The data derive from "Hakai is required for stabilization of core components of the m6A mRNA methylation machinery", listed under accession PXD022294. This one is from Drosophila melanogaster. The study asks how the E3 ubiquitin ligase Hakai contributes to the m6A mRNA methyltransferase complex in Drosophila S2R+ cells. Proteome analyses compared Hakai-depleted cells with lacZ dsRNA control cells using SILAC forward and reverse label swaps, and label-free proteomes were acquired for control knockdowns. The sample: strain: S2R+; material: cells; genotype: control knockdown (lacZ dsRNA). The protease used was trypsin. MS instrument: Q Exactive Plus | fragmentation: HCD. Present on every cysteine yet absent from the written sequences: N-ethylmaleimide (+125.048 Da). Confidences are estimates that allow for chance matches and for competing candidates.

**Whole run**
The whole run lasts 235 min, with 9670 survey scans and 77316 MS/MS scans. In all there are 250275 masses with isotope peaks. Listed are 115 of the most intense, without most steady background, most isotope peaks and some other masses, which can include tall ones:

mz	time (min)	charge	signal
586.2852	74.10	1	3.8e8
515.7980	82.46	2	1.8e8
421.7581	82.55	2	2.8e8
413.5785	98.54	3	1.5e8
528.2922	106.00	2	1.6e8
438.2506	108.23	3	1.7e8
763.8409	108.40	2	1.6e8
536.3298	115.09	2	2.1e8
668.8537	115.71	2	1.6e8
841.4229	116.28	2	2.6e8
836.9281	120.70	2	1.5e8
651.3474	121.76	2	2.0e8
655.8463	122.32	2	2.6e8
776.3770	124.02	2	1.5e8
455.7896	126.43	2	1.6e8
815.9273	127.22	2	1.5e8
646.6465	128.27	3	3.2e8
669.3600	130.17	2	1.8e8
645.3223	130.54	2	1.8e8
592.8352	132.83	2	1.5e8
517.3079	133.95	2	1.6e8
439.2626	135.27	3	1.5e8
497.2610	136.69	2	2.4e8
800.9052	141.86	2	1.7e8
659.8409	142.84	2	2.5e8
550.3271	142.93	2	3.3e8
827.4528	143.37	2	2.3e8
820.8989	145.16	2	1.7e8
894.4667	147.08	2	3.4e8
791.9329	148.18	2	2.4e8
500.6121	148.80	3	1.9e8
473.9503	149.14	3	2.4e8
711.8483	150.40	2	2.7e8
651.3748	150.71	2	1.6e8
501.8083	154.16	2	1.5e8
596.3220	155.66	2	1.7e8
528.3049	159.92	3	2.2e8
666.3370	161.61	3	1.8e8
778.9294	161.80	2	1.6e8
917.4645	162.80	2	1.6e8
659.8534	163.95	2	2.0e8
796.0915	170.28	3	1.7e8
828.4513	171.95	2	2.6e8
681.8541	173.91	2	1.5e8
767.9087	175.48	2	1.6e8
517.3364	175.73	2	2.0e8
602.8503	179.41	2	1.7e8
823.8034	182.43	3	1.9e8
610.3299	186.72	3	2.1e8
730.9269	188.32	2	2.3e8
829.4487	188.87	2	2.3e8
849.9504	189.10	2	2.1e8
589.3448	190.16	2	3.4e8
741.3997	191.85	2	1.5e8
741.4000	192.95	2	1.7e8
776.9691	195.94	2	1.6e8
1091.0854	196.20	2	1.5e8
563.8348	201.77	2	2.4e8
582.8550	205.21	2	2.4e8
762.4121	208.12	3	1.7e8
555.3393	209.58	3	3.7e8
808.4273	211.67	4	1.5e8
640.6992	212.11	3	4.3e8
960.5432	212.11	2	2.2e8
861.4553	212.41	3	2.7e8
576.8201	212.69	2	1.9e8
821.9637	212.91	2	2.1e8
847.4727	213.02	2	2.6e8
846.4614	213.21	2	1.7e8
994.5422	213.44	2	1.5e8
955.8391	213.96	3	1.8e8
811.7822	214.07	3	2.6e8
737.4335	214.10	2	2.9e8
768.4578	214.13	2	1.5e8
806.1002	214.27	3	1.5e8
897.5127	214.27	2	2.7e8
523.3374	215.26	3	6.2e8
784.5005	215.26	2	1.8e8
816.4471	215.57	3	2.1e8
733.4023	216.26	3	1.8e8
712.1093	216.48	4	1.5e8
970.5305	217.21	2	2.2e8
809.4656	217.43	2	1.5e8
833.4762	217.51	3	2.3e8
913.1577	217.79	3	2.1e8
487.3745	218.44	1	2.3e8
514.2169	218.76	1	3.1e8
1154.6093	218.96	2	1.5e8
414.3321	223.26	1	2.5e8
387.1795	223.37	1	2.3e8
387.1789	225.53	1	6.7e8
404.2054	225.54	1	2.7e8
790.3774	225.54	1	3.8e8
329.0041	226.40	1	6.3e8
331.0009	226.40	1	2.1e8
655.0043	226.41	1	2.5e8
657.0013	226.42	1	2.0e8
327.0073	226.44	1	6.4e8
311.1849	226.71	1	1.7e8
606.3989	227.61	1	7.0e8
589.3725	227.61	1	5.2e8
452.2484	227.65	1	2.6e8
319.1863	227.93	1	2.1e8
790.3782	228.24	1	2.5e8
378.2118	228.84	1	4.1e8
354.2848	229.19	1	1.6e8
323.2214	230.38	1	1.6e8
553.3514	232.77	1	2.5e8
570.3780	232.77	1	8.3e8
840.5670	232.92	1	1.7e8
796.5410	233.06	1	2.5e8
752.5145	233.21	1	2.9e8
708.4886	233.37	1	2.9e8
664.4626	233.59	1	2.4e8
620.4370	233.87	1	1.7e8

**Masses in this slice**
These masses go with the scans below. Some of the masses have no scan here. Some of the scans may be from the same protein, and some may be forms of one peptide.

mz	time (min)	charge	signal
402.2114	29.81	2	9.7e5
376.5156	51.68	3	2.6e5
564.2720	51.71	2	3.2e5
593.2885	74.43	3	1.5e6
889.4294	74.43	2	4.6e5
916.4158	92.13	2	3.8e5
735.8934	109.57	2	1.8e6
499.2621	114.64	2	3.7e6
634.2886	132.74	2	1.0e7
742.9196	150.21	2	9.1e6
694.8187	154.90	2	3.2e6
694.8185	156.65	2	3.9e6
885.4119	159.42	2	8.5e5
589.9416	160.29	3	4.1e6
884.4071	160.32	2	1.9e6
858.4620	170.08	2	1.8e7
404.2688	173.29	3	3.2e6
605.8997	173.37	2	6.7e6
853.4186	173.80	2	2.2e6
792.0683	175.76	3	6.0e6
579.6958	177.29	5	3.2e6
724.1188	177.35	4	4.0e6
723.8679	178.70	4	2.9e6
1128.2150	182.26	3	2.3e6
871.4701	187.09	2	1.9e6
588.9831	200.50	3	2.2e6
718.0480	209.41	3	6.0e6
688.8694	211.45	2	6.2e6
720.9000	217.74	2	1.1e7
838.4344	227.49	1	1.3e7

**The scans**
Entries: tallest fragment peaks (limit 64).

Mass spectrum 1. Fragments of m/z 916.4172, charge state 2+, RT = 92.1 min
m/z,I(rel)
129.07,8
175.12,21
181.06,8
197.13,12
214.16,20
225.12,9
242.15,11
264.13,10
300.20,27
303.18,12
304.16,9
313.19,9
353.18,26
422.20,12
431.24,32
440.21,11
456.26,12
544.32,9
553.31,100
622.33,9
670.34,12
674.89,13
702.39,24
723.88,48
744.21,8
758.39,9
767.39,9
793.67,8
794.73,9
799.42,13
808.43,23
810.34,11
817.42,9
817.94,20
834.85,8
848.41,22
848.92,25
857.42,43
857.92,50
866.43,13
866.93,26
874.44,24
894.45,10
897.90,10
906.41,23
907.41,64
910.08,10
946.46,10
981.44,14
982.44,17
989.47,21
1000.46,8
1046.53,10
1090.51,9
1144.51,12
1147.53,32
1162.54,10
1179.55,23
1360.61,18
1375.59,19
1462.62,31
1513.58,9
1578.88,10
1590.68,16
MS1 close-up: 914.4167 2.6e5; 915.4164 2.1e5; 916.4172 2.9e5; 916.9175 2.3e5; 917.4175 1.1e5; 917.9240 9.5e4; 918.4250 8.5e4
Proposed sequence: QLQSCGTDGDSALQQR (0.99)
Peak annotations: y1 = 175.12 | a2 = 214.16 | b2-NH3 = 225.12 | b2 = 242.15 | y2 = 303.18 | internal ALQ = 313.19 | b3-NH3 = 353.18 | y3 = 431.24 | b4-NH3 = 440.21 | y4 = 544.32 | y6 = 702.39 | y7 = 817.42 | y8 = 874.44 | p-H2O++ = 907.41 | y9 = 989.47 | y10 = 1090.51 | y11 = 1147.53 | y12 = 1375.59 | y13 = 1462.62 | y14 = 1590.68

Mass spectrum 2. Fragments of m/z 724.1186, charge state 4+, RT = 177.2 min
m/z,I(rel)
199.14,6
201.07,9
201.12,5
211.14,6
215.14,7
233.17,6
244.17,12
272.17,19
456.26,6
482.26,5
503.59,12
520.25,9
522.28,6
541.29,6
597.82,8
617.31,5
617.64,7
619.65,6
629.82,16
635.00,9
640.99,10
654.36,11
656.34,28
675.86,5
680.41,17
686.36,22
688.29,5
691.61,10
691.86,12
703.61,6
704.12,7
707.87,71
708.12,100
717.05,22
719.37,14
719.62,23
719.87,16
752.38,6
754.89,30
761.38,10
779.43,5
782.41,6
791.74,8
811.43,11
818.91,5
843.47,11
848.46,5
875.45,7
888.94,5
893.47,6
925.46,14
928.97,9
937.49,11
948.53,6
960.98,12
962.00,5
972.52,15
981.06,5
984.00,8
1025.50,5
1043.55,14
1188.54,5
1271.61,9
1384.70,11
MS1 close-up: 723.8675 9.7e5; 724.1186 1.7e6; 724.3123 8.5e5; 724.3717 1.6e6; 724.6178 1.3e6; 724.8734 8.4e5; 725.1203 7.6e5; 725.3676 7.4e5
Proposed sequence: ELRPLAYEACLHLLRPQEDM(ox)PTR isolated at M+1 (0.90)
Peak annotations: a2 = 215.14 | y4-CH4SO = 456.26 | y12+++ = 503.59 | y4 = 520.25 | b9++ = 522.28 | y13+++ = 541.29 | y10-CH4SO++ = 597.82 | y14+++ = 617.31 | y14+++ iso1 = 617.64 | y10++ = 629.82 | y15+++ = 640.99 | y11-CH4SO++ = 654.36 | b6 = 680.41 | y11++ = 686.36 | y22++++ = 691.61 | y22++++ iso1 = 691.86 | p-CH4SO++++ = 707.87 | p-CH4SO++++ iso1 = 708.12 | p-H2O++++ = 719.37 | p-NH3++++ = 719.62 | p-NH3++++ iso1 = 719.87 | b12-H2O++ = 752.38 | y12++ = 754.89 | b12++ = 761.38 | y13-CH4SO++ = 779.43 | b19+++ = 791.74 | y13++ = 811.43 | b7 = 843.47 | y14++ = 925.46 | y15-CH4SO++ = 928.97 | y15++ = 960.98 | b8 = 972.52 | y16++ = 1025.50 | b9 = 1043.55 | b10 = 1271.61 | b11 = 1384.70

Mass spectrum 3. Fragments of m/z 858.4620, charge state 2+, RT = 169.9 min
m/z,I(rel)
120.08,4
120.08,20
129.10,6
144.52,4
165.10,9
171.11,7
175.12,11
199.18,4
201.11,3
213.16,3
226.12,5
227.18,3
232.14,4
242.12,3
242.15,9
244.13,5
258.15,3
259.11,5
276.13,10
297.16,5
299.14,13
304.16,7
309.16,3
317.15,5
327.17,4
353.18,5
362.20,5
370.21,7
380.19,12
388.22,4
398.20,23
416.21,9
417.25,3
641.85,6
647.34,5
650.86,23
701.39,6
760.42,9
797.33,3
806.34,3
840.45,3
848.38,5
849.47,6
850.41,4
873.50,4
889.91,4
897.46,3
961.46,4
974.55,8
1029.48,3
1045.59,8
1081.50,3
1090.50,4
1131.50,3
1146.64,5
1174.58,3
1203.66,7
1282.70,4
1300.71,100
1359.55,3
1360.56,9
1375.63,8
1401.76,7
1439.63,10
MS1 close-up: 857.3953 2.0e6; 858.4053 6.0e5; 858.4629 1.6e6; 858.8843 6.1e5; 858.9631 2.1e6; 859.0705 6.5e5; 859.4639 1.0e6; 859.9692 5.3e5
Proposed sequence: VGSATPGTATILTELER (0.99)
Peak annotations: a2 = 129.10 | y1 = 175.12 | internal IL-CO = 199.18 | b3-H2O = 226.12 | internal IL = 227.18 | b3 = 244.13 | b4-H2O = 297.16 | y2 = 304.16 | internal GSAT = 317.15 | internal ATPG = 327.17 | a5 = 388.22 | b5-H2O = 398.20 | b5 = 416.21 | y3 = 417.25 | y12-H2O++ = 641.85 | y5 = 647.34 | y12++ = 650.86 | y13++ = 701.39 | y6 = 760.42 | y7 = 873.50 | y8 = 974.55 | y9 = 1045.59 | y10 = 1146.64 | y11 = 1203.66 | y12-H2O = 1282.70 | y12 = 1300.71 | y13 = 1401.76

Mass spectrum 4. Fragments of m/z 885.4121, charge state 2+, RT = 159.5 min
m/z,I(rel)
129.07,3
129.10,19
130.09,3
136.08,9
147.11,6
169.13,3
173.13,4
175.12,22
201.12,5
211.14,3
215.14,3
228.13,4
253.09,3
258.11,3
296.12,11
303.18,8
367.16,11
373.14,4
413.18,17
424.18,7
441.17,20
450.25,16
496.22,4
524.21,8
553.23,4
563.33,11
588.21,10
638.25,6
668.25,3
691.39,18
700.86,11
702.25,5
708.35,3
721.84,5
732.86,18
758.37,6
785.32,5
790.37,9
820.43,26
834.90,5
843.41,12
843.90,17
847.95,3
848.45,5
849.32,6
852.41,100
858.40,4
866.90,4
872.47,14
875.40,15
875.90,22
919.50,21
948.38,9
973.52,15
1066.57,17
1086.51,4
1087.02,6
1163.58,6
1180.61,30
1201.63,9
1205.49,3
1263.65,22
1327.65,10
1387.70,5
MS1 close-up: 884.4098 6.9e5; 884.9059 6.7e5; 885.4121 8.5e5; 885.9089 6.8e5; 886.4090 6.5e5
Proposed sequence: STDHM(ox)NFVEQLFQR isolated at M+2 (0.99)
Peak annotations: y1 = 175.12 | internal DH = 253.09 | internal EQ = 258.11 | y2 = 303.18 | a4 = 413.18 | b4 = 441.17 | y3 = 450.25 | b5-CH4SO = 524.21 | y4 = 563.33 | b5 = 588.21 | b6-CH4SO = 638.25 | y5 = 691.39 | y11-CH4SO++ = 700.86 | b6 = 702.25 | y11++ = 732.86 | y12-CH4SO++ = 758.37 | b7-CH4SO = 785.32 | y12++ = 790.37 | y6 = 820.43 | b7 = 849.32 | p-CH4SO++ = 852.41 | p-H2O++ = 875.40 | p-NH3++ = 875.90 | y7 = 919.50 | b8 = 948.38 | y8 = 1066.57 | y9-NH3 = 1163.58 | y9 = 1180.61 | b10 = 1205.49 | y10-CH4SO = 1263.65 | y10 = 1327.65

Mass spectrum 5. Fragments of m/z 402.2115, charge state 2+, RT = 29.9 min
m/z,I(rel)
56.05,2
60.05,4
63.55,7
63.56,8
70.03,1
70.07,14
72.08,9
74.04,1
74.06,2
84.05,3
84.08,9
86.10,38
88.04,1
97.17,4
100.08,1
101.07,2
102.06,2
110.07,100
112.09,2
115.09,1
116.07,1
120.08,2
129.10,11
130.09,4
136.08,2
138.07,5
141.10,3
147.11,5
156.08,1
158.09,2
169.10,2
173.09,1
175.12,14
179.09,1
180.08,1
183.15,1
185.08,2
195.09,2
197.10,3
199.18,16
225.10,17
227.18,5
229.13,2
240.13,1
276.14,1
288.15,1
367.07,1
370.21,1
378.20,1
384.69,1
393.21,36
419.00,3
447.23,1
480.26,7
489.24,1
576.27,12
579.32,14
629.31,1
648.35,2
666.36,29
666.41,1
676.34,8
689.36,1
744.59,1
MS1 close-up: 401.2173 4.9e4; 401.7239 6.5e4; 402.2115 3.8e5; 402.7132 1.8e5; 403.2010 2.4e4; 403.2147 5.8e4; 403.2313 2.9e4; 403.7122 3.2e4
Proposed sequence: HSVSFAR (0.95)
Peak annotations: immonium S = 60.05 | immonium V = 72.08 | immonium H = 110.07 | immonium R-NH3 = 112.09 | immonium F = 120.08 | y1-NH3 = 158.09 | y1 = 175.12 | a2 = 197.10 | b2 = 225.10 | y2-NH3 = 229.13 | p-H2O++ = 393.21 | y4 = 480.26 | y5 = 579.32 | b6 = 629.31 | y6-H2O = 648.35 | y6 = 666.36

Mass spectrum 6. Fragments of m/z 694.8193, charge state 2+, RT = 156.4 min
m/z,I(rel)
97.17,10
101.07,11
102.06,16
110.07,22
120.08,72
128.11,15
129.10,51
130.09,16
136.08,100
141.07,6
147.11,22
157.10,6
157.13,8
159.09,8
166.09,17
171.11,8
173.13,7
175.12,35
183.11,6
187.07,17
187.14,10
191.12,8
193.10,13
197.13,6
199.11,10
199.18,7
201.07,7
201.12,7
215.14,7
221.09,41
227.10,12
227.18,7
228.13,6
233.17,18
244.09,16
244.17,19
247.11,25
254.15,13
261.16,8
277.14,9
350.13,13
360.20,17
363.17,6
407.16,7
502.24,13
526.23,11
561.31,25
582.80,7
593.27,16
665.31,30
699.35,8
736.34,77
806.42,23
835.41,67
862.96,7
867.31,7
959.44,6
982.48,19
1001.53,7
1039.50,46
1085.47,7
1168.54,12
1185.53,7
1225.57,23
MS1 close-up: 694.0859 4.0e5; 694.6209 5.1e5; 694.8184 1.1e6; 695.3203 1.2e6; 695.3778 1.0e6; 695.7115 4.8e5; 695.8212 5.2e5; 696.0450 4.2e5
Proposed sequence: YGEGFVAYCVR (0.99)
Peak annotations: immonium E = 102.06 | immonium F = 120.08 | immonium Y = 136.08 | internal VA = 171.11 | y1 = 175.12 | internal GE = 187.07 | a2 = 193.10 | b2 = 221.09 | internal GEG = 244.09 | b3 = 350.13 | b4 = 407.16 | y3 = 502.24 | y4 = 665.31 | y5 = 736.34 | y6 = 835.41 | y7 = 982.48 | y8 = 1039.50 | y9 = 1168.54 | y10 = 1225.57

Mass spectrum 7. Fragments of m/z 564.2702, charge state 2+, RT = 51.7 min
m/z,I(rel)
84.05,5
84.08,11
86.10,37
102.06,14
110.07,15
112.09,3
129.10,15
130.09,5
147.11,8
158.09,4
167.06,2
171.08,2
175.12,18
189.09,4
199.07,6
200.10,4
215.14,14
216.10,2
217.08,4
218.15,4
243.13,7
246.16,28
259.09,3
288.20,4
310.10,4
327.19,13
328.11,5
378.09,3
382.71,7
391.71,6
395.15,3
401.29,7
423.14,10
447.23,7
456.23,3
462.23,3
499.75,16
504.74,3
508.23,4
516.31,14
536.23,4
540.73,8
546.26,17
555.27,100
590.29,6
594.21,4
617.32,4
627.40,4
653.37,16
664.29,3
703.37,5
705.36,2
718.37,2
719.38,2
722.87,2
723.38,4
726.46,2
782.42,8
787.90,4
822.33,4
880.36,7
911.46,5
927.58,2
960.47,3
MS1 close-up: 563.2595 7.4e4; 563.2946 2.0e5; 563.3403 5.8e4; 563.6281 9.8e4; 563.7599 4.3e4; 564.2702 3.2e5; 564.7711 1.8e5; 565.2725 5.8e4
Proposed sequence: ESEEHDLLR (0.99)
Peak annotations: immonium E-H2O = 84.05 | immonium L/I = 86.10 | a1 = 102.06 | immonium H = 110.07 | immonium R-NH3 = 112.09 | y1-NH3 = 158.09 | y1 = 175.12 | a2 = 189.09 | b2-H2O = 199.07 | b2 = 217.08 | internal EE = 259.09 | y2 = 288.20 | y5++ = 327.19 | b3-H2O = 328.11 | y6-H2O++ = 382.71 | y6++ = 391.71 | y3 = 401.29 | y7-H2O++ = 447.23 | y7++ = 456.23 | y8++ = 499.75 | y4 = 516.31 | p-H2O++ = 555.27 | b5-H2O = 594.21 | y5 = 653.37 | y6 = 782.42 | b7-H2O = 822.33 | y7 = 911.46

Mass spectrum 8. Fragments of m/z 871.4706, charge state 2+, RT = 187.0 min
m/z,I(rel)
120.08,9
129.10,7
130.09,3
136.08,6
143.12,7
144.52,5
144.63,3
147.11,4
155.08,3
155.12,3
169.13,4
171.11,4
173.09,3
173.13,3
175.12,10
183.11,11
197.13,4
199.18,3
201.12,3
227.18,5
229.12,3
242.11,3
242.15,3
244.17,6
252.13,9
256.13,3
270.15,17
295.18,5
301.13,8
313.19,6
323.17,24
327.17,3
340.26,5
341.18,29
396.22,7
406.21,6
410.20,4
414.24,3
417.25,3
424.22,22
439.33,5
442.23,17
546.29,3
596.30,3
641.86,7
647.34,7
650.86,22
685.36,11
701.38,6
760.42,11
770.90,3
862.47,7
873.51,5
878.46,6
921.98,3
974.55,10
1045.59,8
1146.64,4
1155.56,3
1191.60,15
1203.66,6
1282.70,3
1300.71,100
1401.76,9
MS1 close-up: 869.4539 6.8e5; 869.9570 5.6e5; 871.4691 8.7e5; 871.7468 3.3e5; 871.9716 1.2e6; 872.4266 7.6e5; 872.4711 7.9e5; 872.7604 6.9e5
Compared with scan 3, the neutral mass is about 26.02 Da heavier. The peaks in common include scan 3's y8, y9, y10, y11, y12, y12++, y13 and y13++. Shifted by that mass: that scan's b3 to 270.15, b5 to 442.23.
Proposed sequence: (+26)-VGSATPGTATILTELER (0.85); other (0.15)
Peak annotations: internal PG = 155.08 | a2 = 155.12 | internal AT = 173.09 | y1 = 175.12 | b2 = 183.11 | internal IL-CO = 199.18 | internal IL = 227.18 | a3 = 242.15 | b3-H2O = 252.13 | internal TPG = 256.13 | b3 = 270.15 | a4 = 313.19 | b4-H2O = 323.17 | internal ATPG = 327.17 | b4 = 341.18 | a5 = 414.24 | y3 = 417.25 | b5-H2O = 424.22 | b5 = 442.23 | y4 = 546.29 | b7 = 596.30 | y12-H2O++ = 641.86 | y5 = 647.34 | y12++ = 650.86 | y13++ = 701.38 | y6 = 760.42 | p-H2O++ = 862.47 | y7 = 873.51 | y8 = 974.55 | y9 = 1045.59 | y10 = 1146.64 | y11 = 1203.66 | y12-H2O = 1282.70 | y12 = 1300.71 | y13 = 1401.76

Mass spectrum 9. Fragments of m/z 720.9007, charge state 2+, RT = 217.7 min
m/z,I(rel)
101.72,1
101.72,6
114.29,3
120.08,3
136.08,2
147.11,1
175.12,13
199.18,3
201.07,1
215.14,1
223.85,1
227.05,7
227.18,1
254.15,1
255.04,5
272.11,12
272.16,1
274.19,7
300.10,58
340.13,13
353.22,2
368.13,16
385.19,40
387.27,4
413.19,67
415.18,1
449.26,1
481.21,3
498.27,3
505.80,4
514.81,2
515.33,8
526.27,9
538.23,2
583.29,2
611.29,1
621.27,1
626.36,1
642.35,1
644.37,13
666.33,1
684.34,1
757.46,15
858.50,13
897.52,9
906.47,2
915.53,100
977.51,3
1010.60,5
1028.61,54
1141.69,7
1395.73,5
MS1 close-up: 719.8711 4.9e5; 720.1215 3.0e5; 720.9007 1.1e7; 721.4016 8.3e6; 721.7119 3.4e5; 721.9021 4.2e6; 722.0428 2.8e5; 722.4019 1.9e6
Proposed sequence: CAIIGTLEQLVR (0.99)
Peak annotations: y1 = 175.12 | internal II-CO = 199.18 | a1 = 201.07 | internal TL = 215.14 | internal II = 227.18 | internal IGT-H2O = 254.15 | a2 = 272.11 | internal IGT = 272.16 | y2 = 274.19 | b2 = 300.10 | a3 = 385.19 | y3 = 387.27 | b3 = 413.19 | y8-H2O++ = 449.26 | a4 = 498.27 | y9-H2O++ = 505.80 | y9++ = 514.81 | y4 = 515.33 | b4 = 526.27 | b5 = 583.29 | y5-H2O = 626.36 | y5 = 644.37 | b6-H2O = 666.33 | b6 = 684.34 | y6 = 757.46 | y7 = 858.50 | y8-H2O = 897.52 | y8 = 915.53 | y9-H2O = 1010.60 | y9 = 1028.61 | y10 = 1141.69

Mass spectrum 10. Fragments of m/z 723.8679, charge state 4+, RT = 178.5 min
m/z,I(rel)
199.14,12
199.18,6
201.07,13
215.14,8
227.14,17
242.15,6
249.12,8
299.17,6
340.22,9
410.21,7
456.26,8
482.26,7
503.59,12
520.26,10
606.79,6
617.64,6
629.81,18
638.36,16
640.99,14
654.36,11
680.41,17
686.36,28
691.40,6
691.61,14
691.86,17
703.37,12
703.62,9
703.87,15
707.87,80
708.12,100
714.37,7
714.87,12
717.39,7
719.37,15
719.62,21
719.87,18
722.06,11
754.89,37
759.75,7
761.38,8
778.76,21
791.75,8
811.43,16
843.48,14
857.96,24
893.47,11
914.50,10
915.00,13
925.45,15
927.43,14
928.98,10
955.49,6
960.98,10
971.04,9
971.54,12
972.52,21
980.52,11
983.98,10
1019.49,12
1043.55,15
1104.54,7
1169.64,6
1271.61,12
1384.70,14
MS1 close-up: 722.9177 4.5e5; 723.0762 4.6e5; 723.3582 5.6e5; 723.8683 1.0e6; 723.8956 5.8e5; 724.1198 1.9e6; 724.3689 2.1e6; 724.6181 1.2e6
Proposed sequence: ELRPLAYEACLHLLRPQEDM(ox)PTR (0.90)
Peak annotations: a2 = 215.14 | y4-CH4SO = 456.26 | y12+++ = 503.59 | y4 = 520.26 | y10++ = 629.81 | y15+++ = 640.99 | y11-CH4SO++ = 654.36 | b6 = 680.41 | y11++ = 686.36 | y22++++ = 691.61 | y22++++ iso1 = 691.86 | p-CH4SO++++ = 707.87 | p-CH4SO++++ iso1 = 708.12 | p-H2O++++ = 719.37 | p-NH3++++ = 719.62 | p-NH3++++ iso1 = 719.87 | y12++ = 754.89 | b12++ = 761.38 | b19+++ = 791.75 | y13++ = 811.43 | b7 = 843.48 | y14++ = 925.45 | y15-CH4SO++ = 928.98 | b8-NH3 = 955.49 | y15++ = 960.98 | b8 = 972.52 | b9 = 1043.55 | b10 = 1271.61 | b11 = 1384.70

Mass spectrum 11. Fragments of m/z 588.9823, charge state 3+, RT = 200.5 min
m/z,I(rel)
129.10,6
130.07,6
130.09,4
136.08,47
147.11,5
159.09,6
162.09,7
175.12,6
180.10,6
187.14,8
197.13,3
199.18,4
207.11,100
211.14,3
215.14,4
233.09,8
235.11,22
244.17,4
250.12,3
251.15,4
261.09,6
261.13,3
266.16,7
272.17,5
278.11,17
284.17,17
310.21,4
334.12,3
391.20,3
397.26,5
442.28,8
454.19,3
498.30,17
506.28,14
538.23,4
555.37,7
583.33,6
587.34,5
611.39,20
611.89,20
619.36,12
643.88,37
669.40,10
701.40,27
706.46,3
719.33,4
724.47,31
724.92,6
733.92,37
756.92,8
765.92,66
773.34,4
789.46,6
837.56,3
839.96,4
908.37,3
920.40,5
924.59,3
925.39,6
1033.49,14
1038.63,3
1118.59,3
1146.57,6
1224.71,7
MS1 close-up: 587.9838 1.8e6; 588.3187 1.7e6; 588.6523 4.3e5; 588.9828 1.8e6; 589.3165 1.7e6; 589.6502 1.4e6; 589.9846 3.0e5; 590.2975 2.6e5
Proposed sequence: SFEDIRVEGIIAM(ox)LR (0.99)
Peak annotations: y1 = 175.12 | a2 = 207.11 | b2 = 235.11 | internal M(ox)L = 261.13 | y4-CH4SO = 442.28 | y4 = 506.28 | y5-CH4SO = 555.37 | y10++ = 587.34 | y11-CH4SO++ = 611.89 | y5 = 619.36 | y11++ = 643.88 | y12-CH4SO++ = 669.40 | y12++ = 701.40 | y13-CH4SO++ = 733.92 | y13-H2O++ = 756.92 | y13++ = 765.92 | y7 = 789.46 | b9 = 1033.49 | a10 = 1118.59 | b10 = 1146.57
Apparently also in the isolation window: YNIM(ox)WNSILLTLHK, 3+, precursor 587.99. Ions: y1 = 147.11 | b2 = 278.11 | y2 = 284.17 | b3 = 391.20 | y3 = 397.26 | y4 = 498.30 | b4 = 538.23 | y5 = 611.39 | y6 = 724.47 | y7 = 837.56 | y8 = 924.59 | b7 = 925.39 | y9 = 1038.63 | y10 = 1224.71

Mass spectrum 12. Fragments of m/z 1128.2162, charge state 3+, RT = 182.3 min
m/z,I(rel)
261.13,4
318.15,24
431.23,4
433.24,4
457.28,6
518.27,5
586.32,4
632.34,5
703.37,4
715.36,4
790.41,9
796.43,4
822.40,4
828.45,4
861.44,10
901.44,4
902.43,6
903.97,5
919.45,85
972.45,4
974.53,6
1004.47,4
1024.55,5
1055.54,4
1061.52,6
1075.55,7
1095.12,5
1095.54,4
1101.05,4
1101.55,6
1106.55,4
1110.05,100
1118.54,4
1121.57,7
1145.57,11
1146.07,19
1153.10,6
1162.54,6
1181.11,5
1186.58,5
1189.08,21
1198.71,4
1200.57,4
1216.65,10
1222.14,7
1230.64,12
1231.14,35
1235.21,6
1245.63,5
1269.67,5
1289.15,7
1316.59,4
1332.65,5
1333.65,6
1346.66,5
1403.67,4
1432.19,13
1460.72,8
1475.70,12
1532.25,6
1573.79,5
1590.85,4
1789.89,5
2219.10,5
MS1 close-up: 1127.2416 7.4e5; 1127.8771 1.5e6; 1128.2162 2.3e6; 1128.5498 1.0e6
Proposed sequence: GIM(ox)LSGNDSISAPPEGGAHIEDELLASAAQSQAK isolated at M+2 (0.99)
Peak annotations: internal IM(ox) = 261.13 | b3 = 318.15 | b4 = 431.23 | y4 = 433.24 | b5 = 518.27 | y6 = 632.34 | y7 = 703.37 | y8 = 790.41 | y9 = 861.44 | y10 = 974.53 | b10 = 1004.47 | y21++ = 1061.52 | y22-H2O++ = 1101.05 | y22-H2O++ iso1 = 1101.55 | y22++ = 1110.05 | y23++ = 1145.57 | y23++ iso1 = 1146.07 | b12 = 1162.54 | y24++ = 1189.08 | y12 = 1216.65 | y25++ = 1245.63 | y26++ = 1289.15 | y27++ = 1346.66 | y28++ = 1403.67 | y29++ = 1432.19 | y14 = 1460.72 | y30++ = 1475.70 | y31++ = 1532.25 | y15 = 1573.79 | y22 = 2219.10

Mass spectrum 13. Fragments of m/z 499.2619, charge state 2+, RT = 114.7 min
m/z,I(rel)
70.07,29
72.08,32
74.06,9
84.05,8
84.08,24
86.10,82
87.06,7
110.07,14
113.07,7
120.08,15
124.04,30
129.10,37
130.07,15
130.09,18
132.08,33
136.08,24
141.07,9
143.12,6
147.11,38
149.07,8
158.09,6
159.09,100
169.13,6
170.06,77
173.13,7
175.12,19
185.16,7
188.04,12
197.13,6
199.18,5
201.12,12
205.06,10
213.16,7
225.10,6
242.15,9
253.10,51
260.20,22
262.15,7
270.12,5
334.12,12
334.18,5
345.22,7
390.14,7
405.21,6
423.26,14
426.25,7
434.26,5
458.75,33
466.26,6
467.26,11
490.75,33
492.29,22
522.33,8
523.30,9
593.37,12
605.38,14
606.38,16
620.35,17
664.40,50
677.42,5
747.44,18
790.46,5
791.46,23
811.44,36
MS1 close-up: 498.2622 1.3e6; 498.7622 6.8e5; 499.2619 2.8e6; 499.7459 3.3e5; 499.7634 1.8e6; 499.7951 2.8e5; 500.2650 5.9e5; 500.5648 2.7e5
Proposed sequence: WM(ox)AAVYLK (0.99)
Peak annotations: immonium V = 72.08 | immonium K-NH3 = 84.08 | immonium L/I = 86.10 | y1-H2O = 129.10 | y1-NH3 = 130.09 | immonium Y = 136.08 | y1 = 147.11 | immonium W = 159.09 | internal AAV = 242.15 | y2 = 260.20 | b2-CH4SO = 270.12 | b2 = 334.12 | internal AVY = 334.18 | internal AAVY = 405.21 | y3 = 423.26 | p-CH4SO++ = 467.26 | p-NH3++ = 490.75 | y4 = 522.33 | y5 = 593.37 | y6 = 664.40 | y7-CH4SO = 747.44 | y7 = 811.44

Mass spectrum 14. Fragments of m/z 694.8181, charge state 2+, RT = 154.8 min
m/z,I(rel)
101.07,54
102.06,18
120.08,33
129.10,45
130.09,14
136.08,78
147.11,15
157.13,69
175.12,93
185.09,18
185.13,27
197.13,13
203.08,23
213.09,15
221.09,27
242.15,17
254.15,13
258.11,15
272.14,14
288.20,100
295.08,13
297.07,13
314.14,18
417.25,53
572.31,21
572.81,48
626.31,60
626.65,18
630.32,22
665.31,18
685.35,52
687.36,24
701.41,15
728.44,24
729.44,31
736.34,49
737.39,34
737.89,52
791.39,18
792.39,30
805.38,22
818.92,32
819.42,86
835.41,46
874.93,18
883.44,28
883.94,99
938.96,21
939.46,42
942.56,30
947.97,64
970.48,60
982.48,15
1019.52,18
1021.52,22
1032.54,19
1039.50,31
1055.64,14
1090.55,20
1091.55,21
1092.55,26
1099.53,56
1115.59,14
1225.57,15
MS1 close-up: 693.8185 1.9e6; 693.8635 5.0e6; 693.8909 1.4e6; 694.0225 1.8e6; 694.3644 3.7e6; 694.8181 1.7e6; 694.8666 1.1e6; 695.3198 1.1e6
Same precursor as scan 6, but 2 min earlier. The peaks in common include scan 6's b2, y1, y4, y5, y6, y7, y8 and y10.
Proposed sequence: YGEGFVAYCVR (0.99)
Peak annotations: immonium E = 102.06 | immonium F = 120.08 | immonium Y = 136.08 | y1 = 175.12 | b2 = 221.09 | y4 = 665.31 | y5 = 736.34 | y6 = 835.41 | y7 = 982.48 | y8 = 1039.50 | y10 = 1225.57
Apparently also in the isolation window: RDLEEVLDEIR, 2+, precursor 693.87. Ions: b2 = 272.14 | y2 = 288.20 | y3 = 417.25 | b8 = 970.48 | b9 = 1099.53 | y9 = 1115.59

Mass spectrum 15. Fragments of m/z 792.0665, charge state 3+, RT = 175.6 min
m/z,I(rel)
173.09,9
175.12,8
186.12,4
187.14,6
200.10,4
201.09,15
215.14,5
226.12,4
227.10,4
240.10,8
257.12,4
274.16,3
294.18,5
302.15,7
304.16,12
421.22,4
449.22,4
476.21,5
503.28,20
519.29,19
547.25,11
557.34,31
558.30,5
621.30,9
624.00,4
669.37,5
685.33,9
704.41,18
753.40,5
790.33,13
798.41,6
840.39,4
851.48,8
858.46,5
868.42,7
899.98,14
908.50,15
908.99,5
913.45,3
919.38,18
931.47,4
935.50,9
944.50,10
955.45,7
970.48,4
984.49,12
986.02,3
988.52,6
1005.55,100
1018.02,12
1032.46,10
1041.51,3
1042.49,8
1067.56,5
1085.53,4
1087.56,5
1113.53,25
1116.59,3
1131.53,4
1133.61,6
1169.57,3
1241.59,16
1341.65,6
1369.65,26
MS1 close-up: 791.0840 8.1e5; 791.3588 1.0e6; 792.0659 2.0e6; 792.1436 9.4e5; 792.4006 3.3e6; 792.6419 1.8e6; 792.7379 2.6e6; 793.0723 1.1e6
Proposed sequence: AEAQLREWEQQPGFFPTIAR (0.99)
Peak annotations: a2 = 173.09 | y1 = 175.12 | internal TI-CO = 187.14 | internal AQ = 200.10 | b2 = 201.09 | internal TI = 215.14 | internal QP = 226.12 | internal QQ = 257.12 | internal PGF = 302.15 | internal PGFF = 449.22 | y9++ = 503.28 | y5 = 557.34 | y10-H2O++ = 558.30 | b10++ = 621.30 | b6 = 669.37 | b11++ = 685.33 | y6 = 704.41 | b7 = 798.41 | y7 = 851.48 | y8 = 908.50 | y15++ = 931.47 | b8 = 984.49 | y9 = 1005.55 | y18++ = 1087.56 | b9 = 1113.53 | y10-NH3 = 1116.59 | y10 = 1133.61 | b10 = 1241.59 | a11 = 1341.65 | b11 = 1369.65

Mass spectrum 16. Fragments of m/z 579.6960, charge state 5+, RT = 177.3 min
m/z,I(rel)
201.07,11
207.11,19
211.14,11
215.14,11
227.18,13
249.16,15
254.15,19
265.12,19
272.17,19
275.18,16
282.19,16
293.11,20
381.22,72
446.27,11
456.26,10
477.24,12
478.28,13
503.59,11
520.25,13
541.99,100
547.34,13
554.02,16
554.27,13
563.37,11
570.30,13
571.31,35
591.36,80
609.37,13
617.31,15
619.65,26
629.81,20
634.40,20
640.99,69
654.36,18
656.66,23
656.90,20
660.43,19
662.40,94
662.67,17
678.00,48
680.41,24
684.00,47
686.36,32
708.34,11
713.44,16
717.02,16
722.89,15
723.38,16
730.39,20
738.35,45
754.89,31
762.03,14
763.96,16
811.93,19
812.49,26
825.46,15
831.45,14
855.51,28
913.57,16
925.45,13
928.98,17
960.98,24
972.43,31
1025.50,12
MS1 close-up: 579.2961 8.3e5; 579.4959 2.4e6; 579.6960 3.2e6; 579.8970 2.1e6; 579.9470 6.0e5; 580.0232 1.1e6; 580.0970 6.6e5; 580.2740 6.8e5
Proposed sequence: ELRPLAYEACLHLLRPQEDM(ox)PTR isolated at M+2 (0.90)
Peak annotations: internal PL = 211.14 | a2 = 215.14 | internal LL = 227.18 | internal YE-CO = 265.12 | internal YE = 293.11 | b3-H2O = 381.22 | y4-CH4SO = 456.26 | b4-H2O = 478.28 | y12+++ = 503.59 | y4 = 520.25 | b5-H2O = 591.36 | b5 = 609.37 | y14+++ = 617.31 | y10++ = 629.81 | y15+++ = 640.99 | y11-CH4SO++ = 654.36 | b6-H2O = 662.40 | b6 = 680.41 | y16+++ = 684.00 | y11++ = 686.36 | y12-CH4SO++ = 722.89 | y12-CH4SO++ iso1 = 723.38 | y17+++ = 738.35 | y12++ = 754.89 | y18+++ = 762.03 | b7-H2O = 825.46 | y14++ = 925.45 | y15-CH4SO++ = 928.98 | y15++ = 960.98 | y16++ = 1025.50

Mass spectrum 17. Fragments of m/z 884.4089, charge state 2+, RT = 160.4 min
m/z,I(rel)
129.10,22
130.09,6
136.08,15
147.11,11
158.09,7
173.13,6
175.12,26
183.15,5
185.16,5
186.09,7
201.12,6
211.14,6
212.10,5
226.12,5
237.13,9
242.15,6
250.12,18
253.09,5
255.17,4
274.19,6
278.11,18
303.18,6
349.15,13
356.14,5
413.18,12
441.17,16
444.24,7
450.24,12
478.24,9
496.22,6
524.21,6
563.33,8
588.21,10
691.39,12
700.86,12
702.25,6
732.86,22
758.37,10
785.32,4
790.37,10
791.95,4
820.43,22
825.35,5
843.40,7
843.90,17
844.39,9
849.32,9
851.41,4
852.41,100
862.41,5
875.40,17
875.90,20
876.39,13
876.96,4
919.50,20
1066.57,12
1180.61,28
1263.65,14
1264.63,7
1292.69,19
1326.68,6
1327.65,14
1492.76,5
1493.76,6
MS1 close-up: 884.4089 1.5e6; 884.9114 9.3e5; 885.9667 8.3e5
Proposed sequence: STDHM(ox)NFVEQLFQR (0.99)
Peak annotations: y1-NH3 = 158.09 | y1 = 175.12 | y2 = 303.18 | a4 = 413.18 | b4 = 441.17 | y3 = 450.24 | b5-CH4SO = 524.21 | y4 = 563.33 | b5 = 588.21 | y5 = 691.39 | y11-CH4SO++ = 700.86 | b6 = 702.25 | y11++ = 732.86 | y12-CH4SO++ = 758.37 | b7-CH4SO = 785.32 | y12++ = 790.37 | y6 = 820.43 | b7 = 849.32 | p-CH4SO++ = 852.41 | p-H2O++ = 875.40 | p-NH3++ = 875.90 | y7 = 919.50 | y8 = 1066.57 | y9 = 1180.61 | y10-CH4SO = 1263.65 | y10 = 1327.65

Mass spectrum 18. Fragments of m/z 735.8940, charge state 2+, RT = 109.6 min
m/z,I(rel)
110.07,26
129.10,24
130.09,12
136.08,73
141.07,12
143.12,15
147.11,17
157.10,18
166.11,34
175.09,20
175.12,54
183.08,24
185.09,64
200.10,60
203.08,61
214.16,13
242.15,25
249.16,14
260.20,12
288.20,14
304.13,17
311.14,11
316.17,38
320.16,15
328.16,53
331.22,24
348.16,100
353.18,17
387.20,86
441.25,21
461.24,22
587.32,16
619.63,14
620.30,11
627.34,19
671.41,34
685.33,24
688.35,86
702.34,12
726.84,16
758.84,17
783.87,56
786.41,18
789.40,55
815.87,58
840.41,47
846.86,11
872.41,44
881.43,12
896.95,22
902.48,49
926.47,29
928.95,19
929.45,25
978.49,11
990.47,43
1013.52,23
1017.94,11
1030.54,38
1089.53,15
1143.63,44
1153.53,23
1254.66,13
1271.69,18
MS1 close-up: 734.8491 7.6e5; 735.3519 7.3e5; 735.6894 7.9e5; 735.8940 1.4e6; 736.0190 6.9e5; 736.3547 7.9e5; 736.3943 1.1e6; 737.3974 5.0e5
Proposed sequence: AQQLQLTPESDLK (0.99)
Peak annotations: y1-H2O = 129.10 | y1-NH3 = 130.09 | y1 = 147.11 | b2-NH3 = 183.08 | b2 = 200.10 | y2 = 260.20 | b3-NH3 = 311.14 | b3 = 328.16 | b4 = 441.25 | y11-H2O++ = 627.34 | y6 = 688.35 | y7 = 789.40 | y8 = 902.48 | y9-NH3 = 1013.52 | y9 = 1030.54 | y10 = 1143.63 | y11-NH3 = 1254.66 | y11 = 1271.69

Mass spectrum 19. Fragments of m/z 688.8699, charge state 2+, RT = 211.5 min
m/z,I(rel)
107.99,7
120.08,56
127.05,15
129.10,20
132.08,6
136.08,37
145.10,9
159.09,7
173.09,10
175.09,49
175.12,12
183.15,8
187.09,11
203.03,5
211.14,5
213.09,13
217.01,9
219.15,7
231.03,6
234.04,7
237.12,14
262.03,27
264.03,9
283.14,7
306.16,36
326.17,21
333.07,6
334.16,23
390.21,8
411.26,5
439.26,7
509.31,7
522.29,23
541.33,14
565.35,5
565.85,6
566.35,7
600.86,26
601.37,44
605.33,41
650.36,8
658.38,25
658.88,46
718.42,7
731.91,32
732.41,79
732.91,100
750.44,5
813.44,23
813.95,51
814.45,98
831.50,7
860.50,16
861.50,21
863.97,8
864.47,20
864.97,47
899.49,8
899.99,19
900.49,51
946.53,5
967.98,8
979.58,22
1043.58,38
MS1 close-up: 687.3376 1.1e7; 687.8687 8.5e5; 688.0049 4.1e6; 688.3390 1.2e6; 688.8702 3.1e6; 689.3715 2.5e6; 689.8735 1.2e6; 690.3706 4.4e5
Proposed sequence: FWPDLLPTLM(ox)K (0.99)
Peak annotations: immonium F = 120.08 | y1-H2O = 129.10 | immonium W = 159.09 | a2 = 306.16 | b2 = 334.16 | y3-NH3 = 390.21 | y9++ = 522.29 | y5-CH4SO = 541.33 | y5 = 605.33 | y6 = 718.42 | y7 = 831.50 | y8 = 946.53 | y9-CH4SO = 979.58 | y9 = 1043.58

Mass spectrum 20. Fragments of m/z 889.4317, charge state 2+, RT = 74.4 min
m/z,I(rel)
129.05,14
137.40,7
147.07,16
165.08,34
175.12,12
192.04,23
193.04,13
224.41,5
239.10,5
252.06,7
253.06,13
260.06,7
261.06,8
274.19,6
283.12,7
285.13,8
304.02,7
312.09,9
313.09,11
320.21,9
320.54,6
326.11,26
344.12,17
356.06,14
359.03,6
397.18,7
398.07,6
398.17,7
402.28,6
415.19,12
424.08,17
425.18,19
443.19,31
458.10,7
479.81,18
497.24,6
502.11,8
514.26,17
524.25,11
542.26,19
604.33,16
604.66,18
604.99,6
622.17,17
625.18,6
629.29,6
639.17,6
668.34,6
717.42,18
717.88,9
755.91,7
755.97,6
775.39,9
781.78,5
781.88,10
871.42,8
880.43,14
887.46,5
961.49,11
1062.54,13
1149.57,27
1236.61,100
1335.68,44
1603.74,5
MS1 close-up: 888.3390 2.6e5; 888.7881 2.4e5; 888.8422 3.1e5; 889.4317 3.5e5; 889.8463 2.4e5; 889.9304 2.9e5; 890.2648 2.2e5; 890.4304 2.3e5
Proposed sequence: GGGGDVVSSTEDSEVKVR (0.99)
Peak annotations: y1 = 175.12 | y2 = 274.19 | b5-H2O = 326.11 | b5 = 344.12 | y3 = 402.28 | a6 = 415.19 | b6-H2O = 425.18 | b6 = 443.19 | a7 = 514.26 | b7-H2O = 524.25 | b7 = 542.26 | b8 = 629.29 | y12++ = 668.34 | y6 = 717.42 | y13++ = 717.88 | y14++ = 775.39 | p-H2O++ = 880.43 | y8 = 961.49 | y9 = 1062.54 | y10 = 1149.57 | y11 = 1236.61 | y12 = 1335.68 | b17 = 1603.74

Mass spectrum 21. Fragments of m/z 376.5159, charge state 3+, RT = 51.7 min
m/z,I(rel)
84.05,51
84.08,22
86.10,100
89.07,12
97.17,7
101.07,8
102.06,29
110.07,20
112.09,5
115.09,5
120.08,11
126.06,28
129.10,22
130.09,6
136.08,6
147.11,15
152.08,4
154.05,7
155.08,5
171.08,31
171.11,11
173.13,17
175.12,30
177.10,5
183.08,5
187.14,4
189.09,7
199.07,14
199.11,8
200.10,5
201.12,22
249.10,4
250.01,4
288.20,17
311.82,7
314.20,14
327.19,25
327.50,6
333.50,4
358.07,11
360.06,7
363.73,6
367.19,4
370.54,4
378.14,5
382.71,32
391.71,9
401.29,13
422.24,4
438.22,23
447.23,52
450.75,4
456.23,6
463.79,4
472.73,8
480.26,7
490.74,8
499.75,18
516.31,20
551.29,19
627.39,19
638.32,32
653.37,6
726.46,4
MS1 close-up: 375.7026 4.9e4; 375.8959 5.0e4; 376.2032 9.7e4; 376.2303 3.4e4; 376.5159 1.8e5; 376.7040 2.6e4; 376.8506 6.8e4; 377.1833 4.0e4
Same neutral mass as scan 7, at another charge and at about the same time. Shared peaks include that scan's y2, y3, y4, y5, y5++, y6++, y7++ and y8++.
Proposed sequence: ESEEHDLLR (0.99)
Peak annotations: immonium E-H2O = 84.05 | immonium L/I = 86.10 | a1 = 102.06 | immonium H = 110.07 | immonium R-NH3 = 112.09 | y1 = 175.12 | a2 = 189.09 | b2-H2O = 199.07 | y2 = 288.20 | y5++ = 327.19 | y8+++ = 333.50 | y6-H2O++ = 382.71 | y6++ = 391.71 | y3 = 401.29 | y7-H2O++ = 447.23 | y7++ = 456.23 | y8-H2O++ = 490.74 | y8++ = 499.75 | y4 = 516.31 | y5 = 653.37

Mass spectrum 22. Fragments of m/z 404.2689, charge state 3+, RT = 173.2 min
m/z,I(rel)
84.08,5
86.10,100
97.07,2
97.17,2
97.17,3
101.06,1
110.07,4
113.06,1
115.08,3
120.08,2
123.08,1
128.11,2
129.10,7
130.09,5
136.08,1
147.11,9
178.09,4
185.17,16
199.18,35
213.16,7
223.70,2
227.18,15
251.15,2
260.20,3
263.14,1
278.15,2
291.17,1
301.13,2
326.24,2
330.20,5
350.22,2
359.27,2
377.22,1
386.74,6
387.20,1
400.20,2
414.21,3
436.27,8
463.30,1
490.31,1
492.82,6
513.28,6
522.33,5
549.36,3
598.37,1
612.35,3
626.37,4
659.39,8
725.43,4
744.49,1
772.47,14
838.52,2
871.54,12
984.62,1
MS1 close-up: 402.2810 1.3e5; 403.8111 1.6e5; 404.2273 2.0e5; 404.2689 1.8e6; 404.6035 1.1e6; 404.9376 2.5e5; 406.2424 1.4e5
Proposed sequence: ILIVLHYVLK (0.99)
Peak annotations: immonium K-NH3 = 84.08 | immonium L/I = 86.10 | immonium H = 110.07 | y1-H2O = 129.10 | y1-NH3 = 130.09 | immonium Y = 136.08 | y1 = 147.11 | internal IV-CO = 185.17 | a2 = 199.18 | internal IV = 213.16 | b2 = 227.18 | internal LH = 251.15 | y2 = 260.20 | internal YV = 263.14 | internal HY = 301.13 | internal LIV = 326.24 | y5++ = 330.20 | internal VLH = 350.22 | y3 = 359.27 | y6++ = 386.74 | internal HYV = 400.20 | internal LHY = 414.21 | y7++ = 436.27 | internal IVLH = 463.30 | y8++ = 492.82 | internal VLHY = 513.28 | y4 = 522.33 | y9++ = 549.36 | y5 = 659.39 | y6 = 772.47 | y7 = 871.54 | y8 = 984.62

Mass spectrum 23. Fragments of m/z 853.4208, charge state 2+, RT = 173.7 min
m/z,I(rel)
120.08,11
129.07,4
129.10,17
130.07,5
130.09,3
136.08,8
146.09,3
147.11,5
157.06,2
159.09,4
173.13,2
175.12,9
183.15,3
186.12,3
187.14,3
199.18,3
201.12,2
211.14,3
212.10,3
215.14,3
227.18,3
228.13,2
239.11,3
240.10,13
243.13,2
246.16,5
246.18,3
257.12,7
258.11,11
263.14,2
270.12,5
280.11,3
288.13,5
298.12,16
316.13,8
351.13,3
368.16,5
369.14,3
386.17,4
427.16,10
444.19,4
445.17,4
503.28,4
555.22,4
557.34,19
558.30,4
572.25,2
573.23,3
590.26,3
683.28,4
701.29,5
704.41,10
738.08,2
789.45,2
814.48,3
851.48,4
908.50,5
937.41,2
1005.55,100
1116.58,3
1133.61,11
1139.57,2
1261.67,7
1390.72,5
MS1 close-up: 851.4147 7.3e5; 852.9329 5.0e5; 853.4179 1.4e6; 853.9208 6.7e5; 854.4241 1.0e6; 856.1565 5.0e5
Relative to scan 15, the neutral mass is about 668.35 Da lighter. The peaks in common include scan 15's y1, y5, y6, y7, y8, y9, y9++ and y10. Moved by the same mass: scan 15's b8 to 316.13 (b2 here), b9 to 445.17 (b3 here), b10 to 573.23 (b4 here), b11 to 701.29 (b5 here).
Proposed sequence: EWEQQPGFFPTIAR (0.99)
Peak annotations: immonium F = 120.08 | immonium W = 159.09 | y1 = 175.12 | internal TI-CO = 187.14 | internal TI = 215.14 | internal EQ-H2O = 240.10 | y2 = 246.16 | internal QQ = 257.12 | internal EQ = 258.11 | a2 = 288.13 | b2-H2O = 298.12 | b2 = 316.13 | internal EQQ-H2O = 368.16 | internal EQQ = 386.17 | b3-H2O = 427.16 | internal WEQ = 444.19 | b3 = 445.17 | y9++ = 503.28 | b4-H2O = 555.22 | y5 = 557.34 | y10-H2O++ = 558.30 | internal WEQQ = 572.25 | b4 = 573.23 | b5-H2O = 683.28 | b5 = 701.29 | y6 = 704.41 | y7 = 851.48 | y8 = 908.50 | y9 = 1005.55 | y10-NH3 = 1116.58 | y10 = 1133.61 | y11 = 1261.67 | y12 = 1390.72

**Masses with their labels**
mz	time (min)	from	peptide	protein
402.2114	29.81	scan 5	HSVSFAR	Impbeta11
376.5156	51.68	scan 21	ESEEHDLLR	Impbeta11
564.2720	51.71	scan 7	ESEEHDLLR	Impbeta11
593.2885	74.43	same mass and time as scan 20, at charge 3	GGGGDVVSSTEDSEVKVR	Impbeta11
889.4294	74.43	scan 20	GGGGDVVSSTEDSEVKVR	Impbeta11
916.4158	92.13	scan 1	QLQSCGTDGDSALQQR	Impbeta11
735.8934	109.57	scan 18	AQQLQLTPESDLK	Impbeta11
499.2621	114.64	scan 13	WM(ox)AAVYLK	Impbeta11
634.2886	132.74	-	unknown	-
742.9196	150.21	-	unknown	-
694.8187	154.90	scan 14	YGEGFVAYCVR	Impbeta11
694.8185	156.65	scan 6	YGEGFVAYCVR	Impbeta11
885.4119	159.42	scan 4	STDHM(ox)NFVEQLFQR isolated at M+2	Impbeta11
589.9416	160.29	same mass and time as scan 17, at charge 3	STDHM(ox)NFVEQLFQR	Impbeta11
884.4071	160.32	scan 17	STDHM(ox)NFVEQLFQR	Impbeta11
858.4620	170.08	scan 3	VGSATPGTATILTELER	Impbeta11
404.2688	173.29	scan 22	ILIVLHYVLK	Impbeta11
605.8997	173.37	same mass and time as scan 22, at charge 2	ILIVLHYVLK	Impbeta11
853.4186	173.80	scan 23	EWEQQPGFFPTIAR	Impbeta11
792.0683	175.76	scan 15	AEAQLREWEQQPGFFPTIAR	Impbeta11
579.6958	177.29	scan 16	ELRPLAYEACLHLLRPQEDM(ox)PTR isolated at M+2	Impbeta11
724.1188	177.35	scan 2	ELRPLAYEACLHLLRPQEDM(ox)PTR isolated at M+1	Impbeta11
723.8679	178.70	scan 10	ELRPLAYEACLHLLRPQEDM(ox)PTR	Impbeta11
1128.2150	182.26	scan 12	GIM(ox)LSGNDSISAPPEGGAHIEDELLASAAQSQAK isolated at M+2	Impbeta11
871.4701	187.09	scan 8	(+26)-VGSATPGTATILTELER	Impbeta11
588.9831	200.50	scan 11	SFEDIRVEGIIAM(ox)LR	Impbeta11
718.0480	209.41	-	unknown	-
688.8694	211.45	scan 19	FWPDLLPTLM(ox)K	Impbeta11
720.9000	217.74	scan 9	CAIIGTLEQLVR	Impbeta11
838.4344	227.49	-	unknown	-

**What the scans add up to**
- Scans 1, 2, 3, 4, 5, 6, 7, 8, 9, 10, 11, 12, 13, 14, 15, 16, 17, 18, 19, 20, 21, 22 and 23: 17 peptides of Importin beta11 (Impbeta11, Q7K0Q2). These scans cover residues 42-61, 67-92, 150-186, 262-275, 288-304, 320-326, 369-402, 482-494, 560-582, 662-682 and 775-800 of its 1075 residues.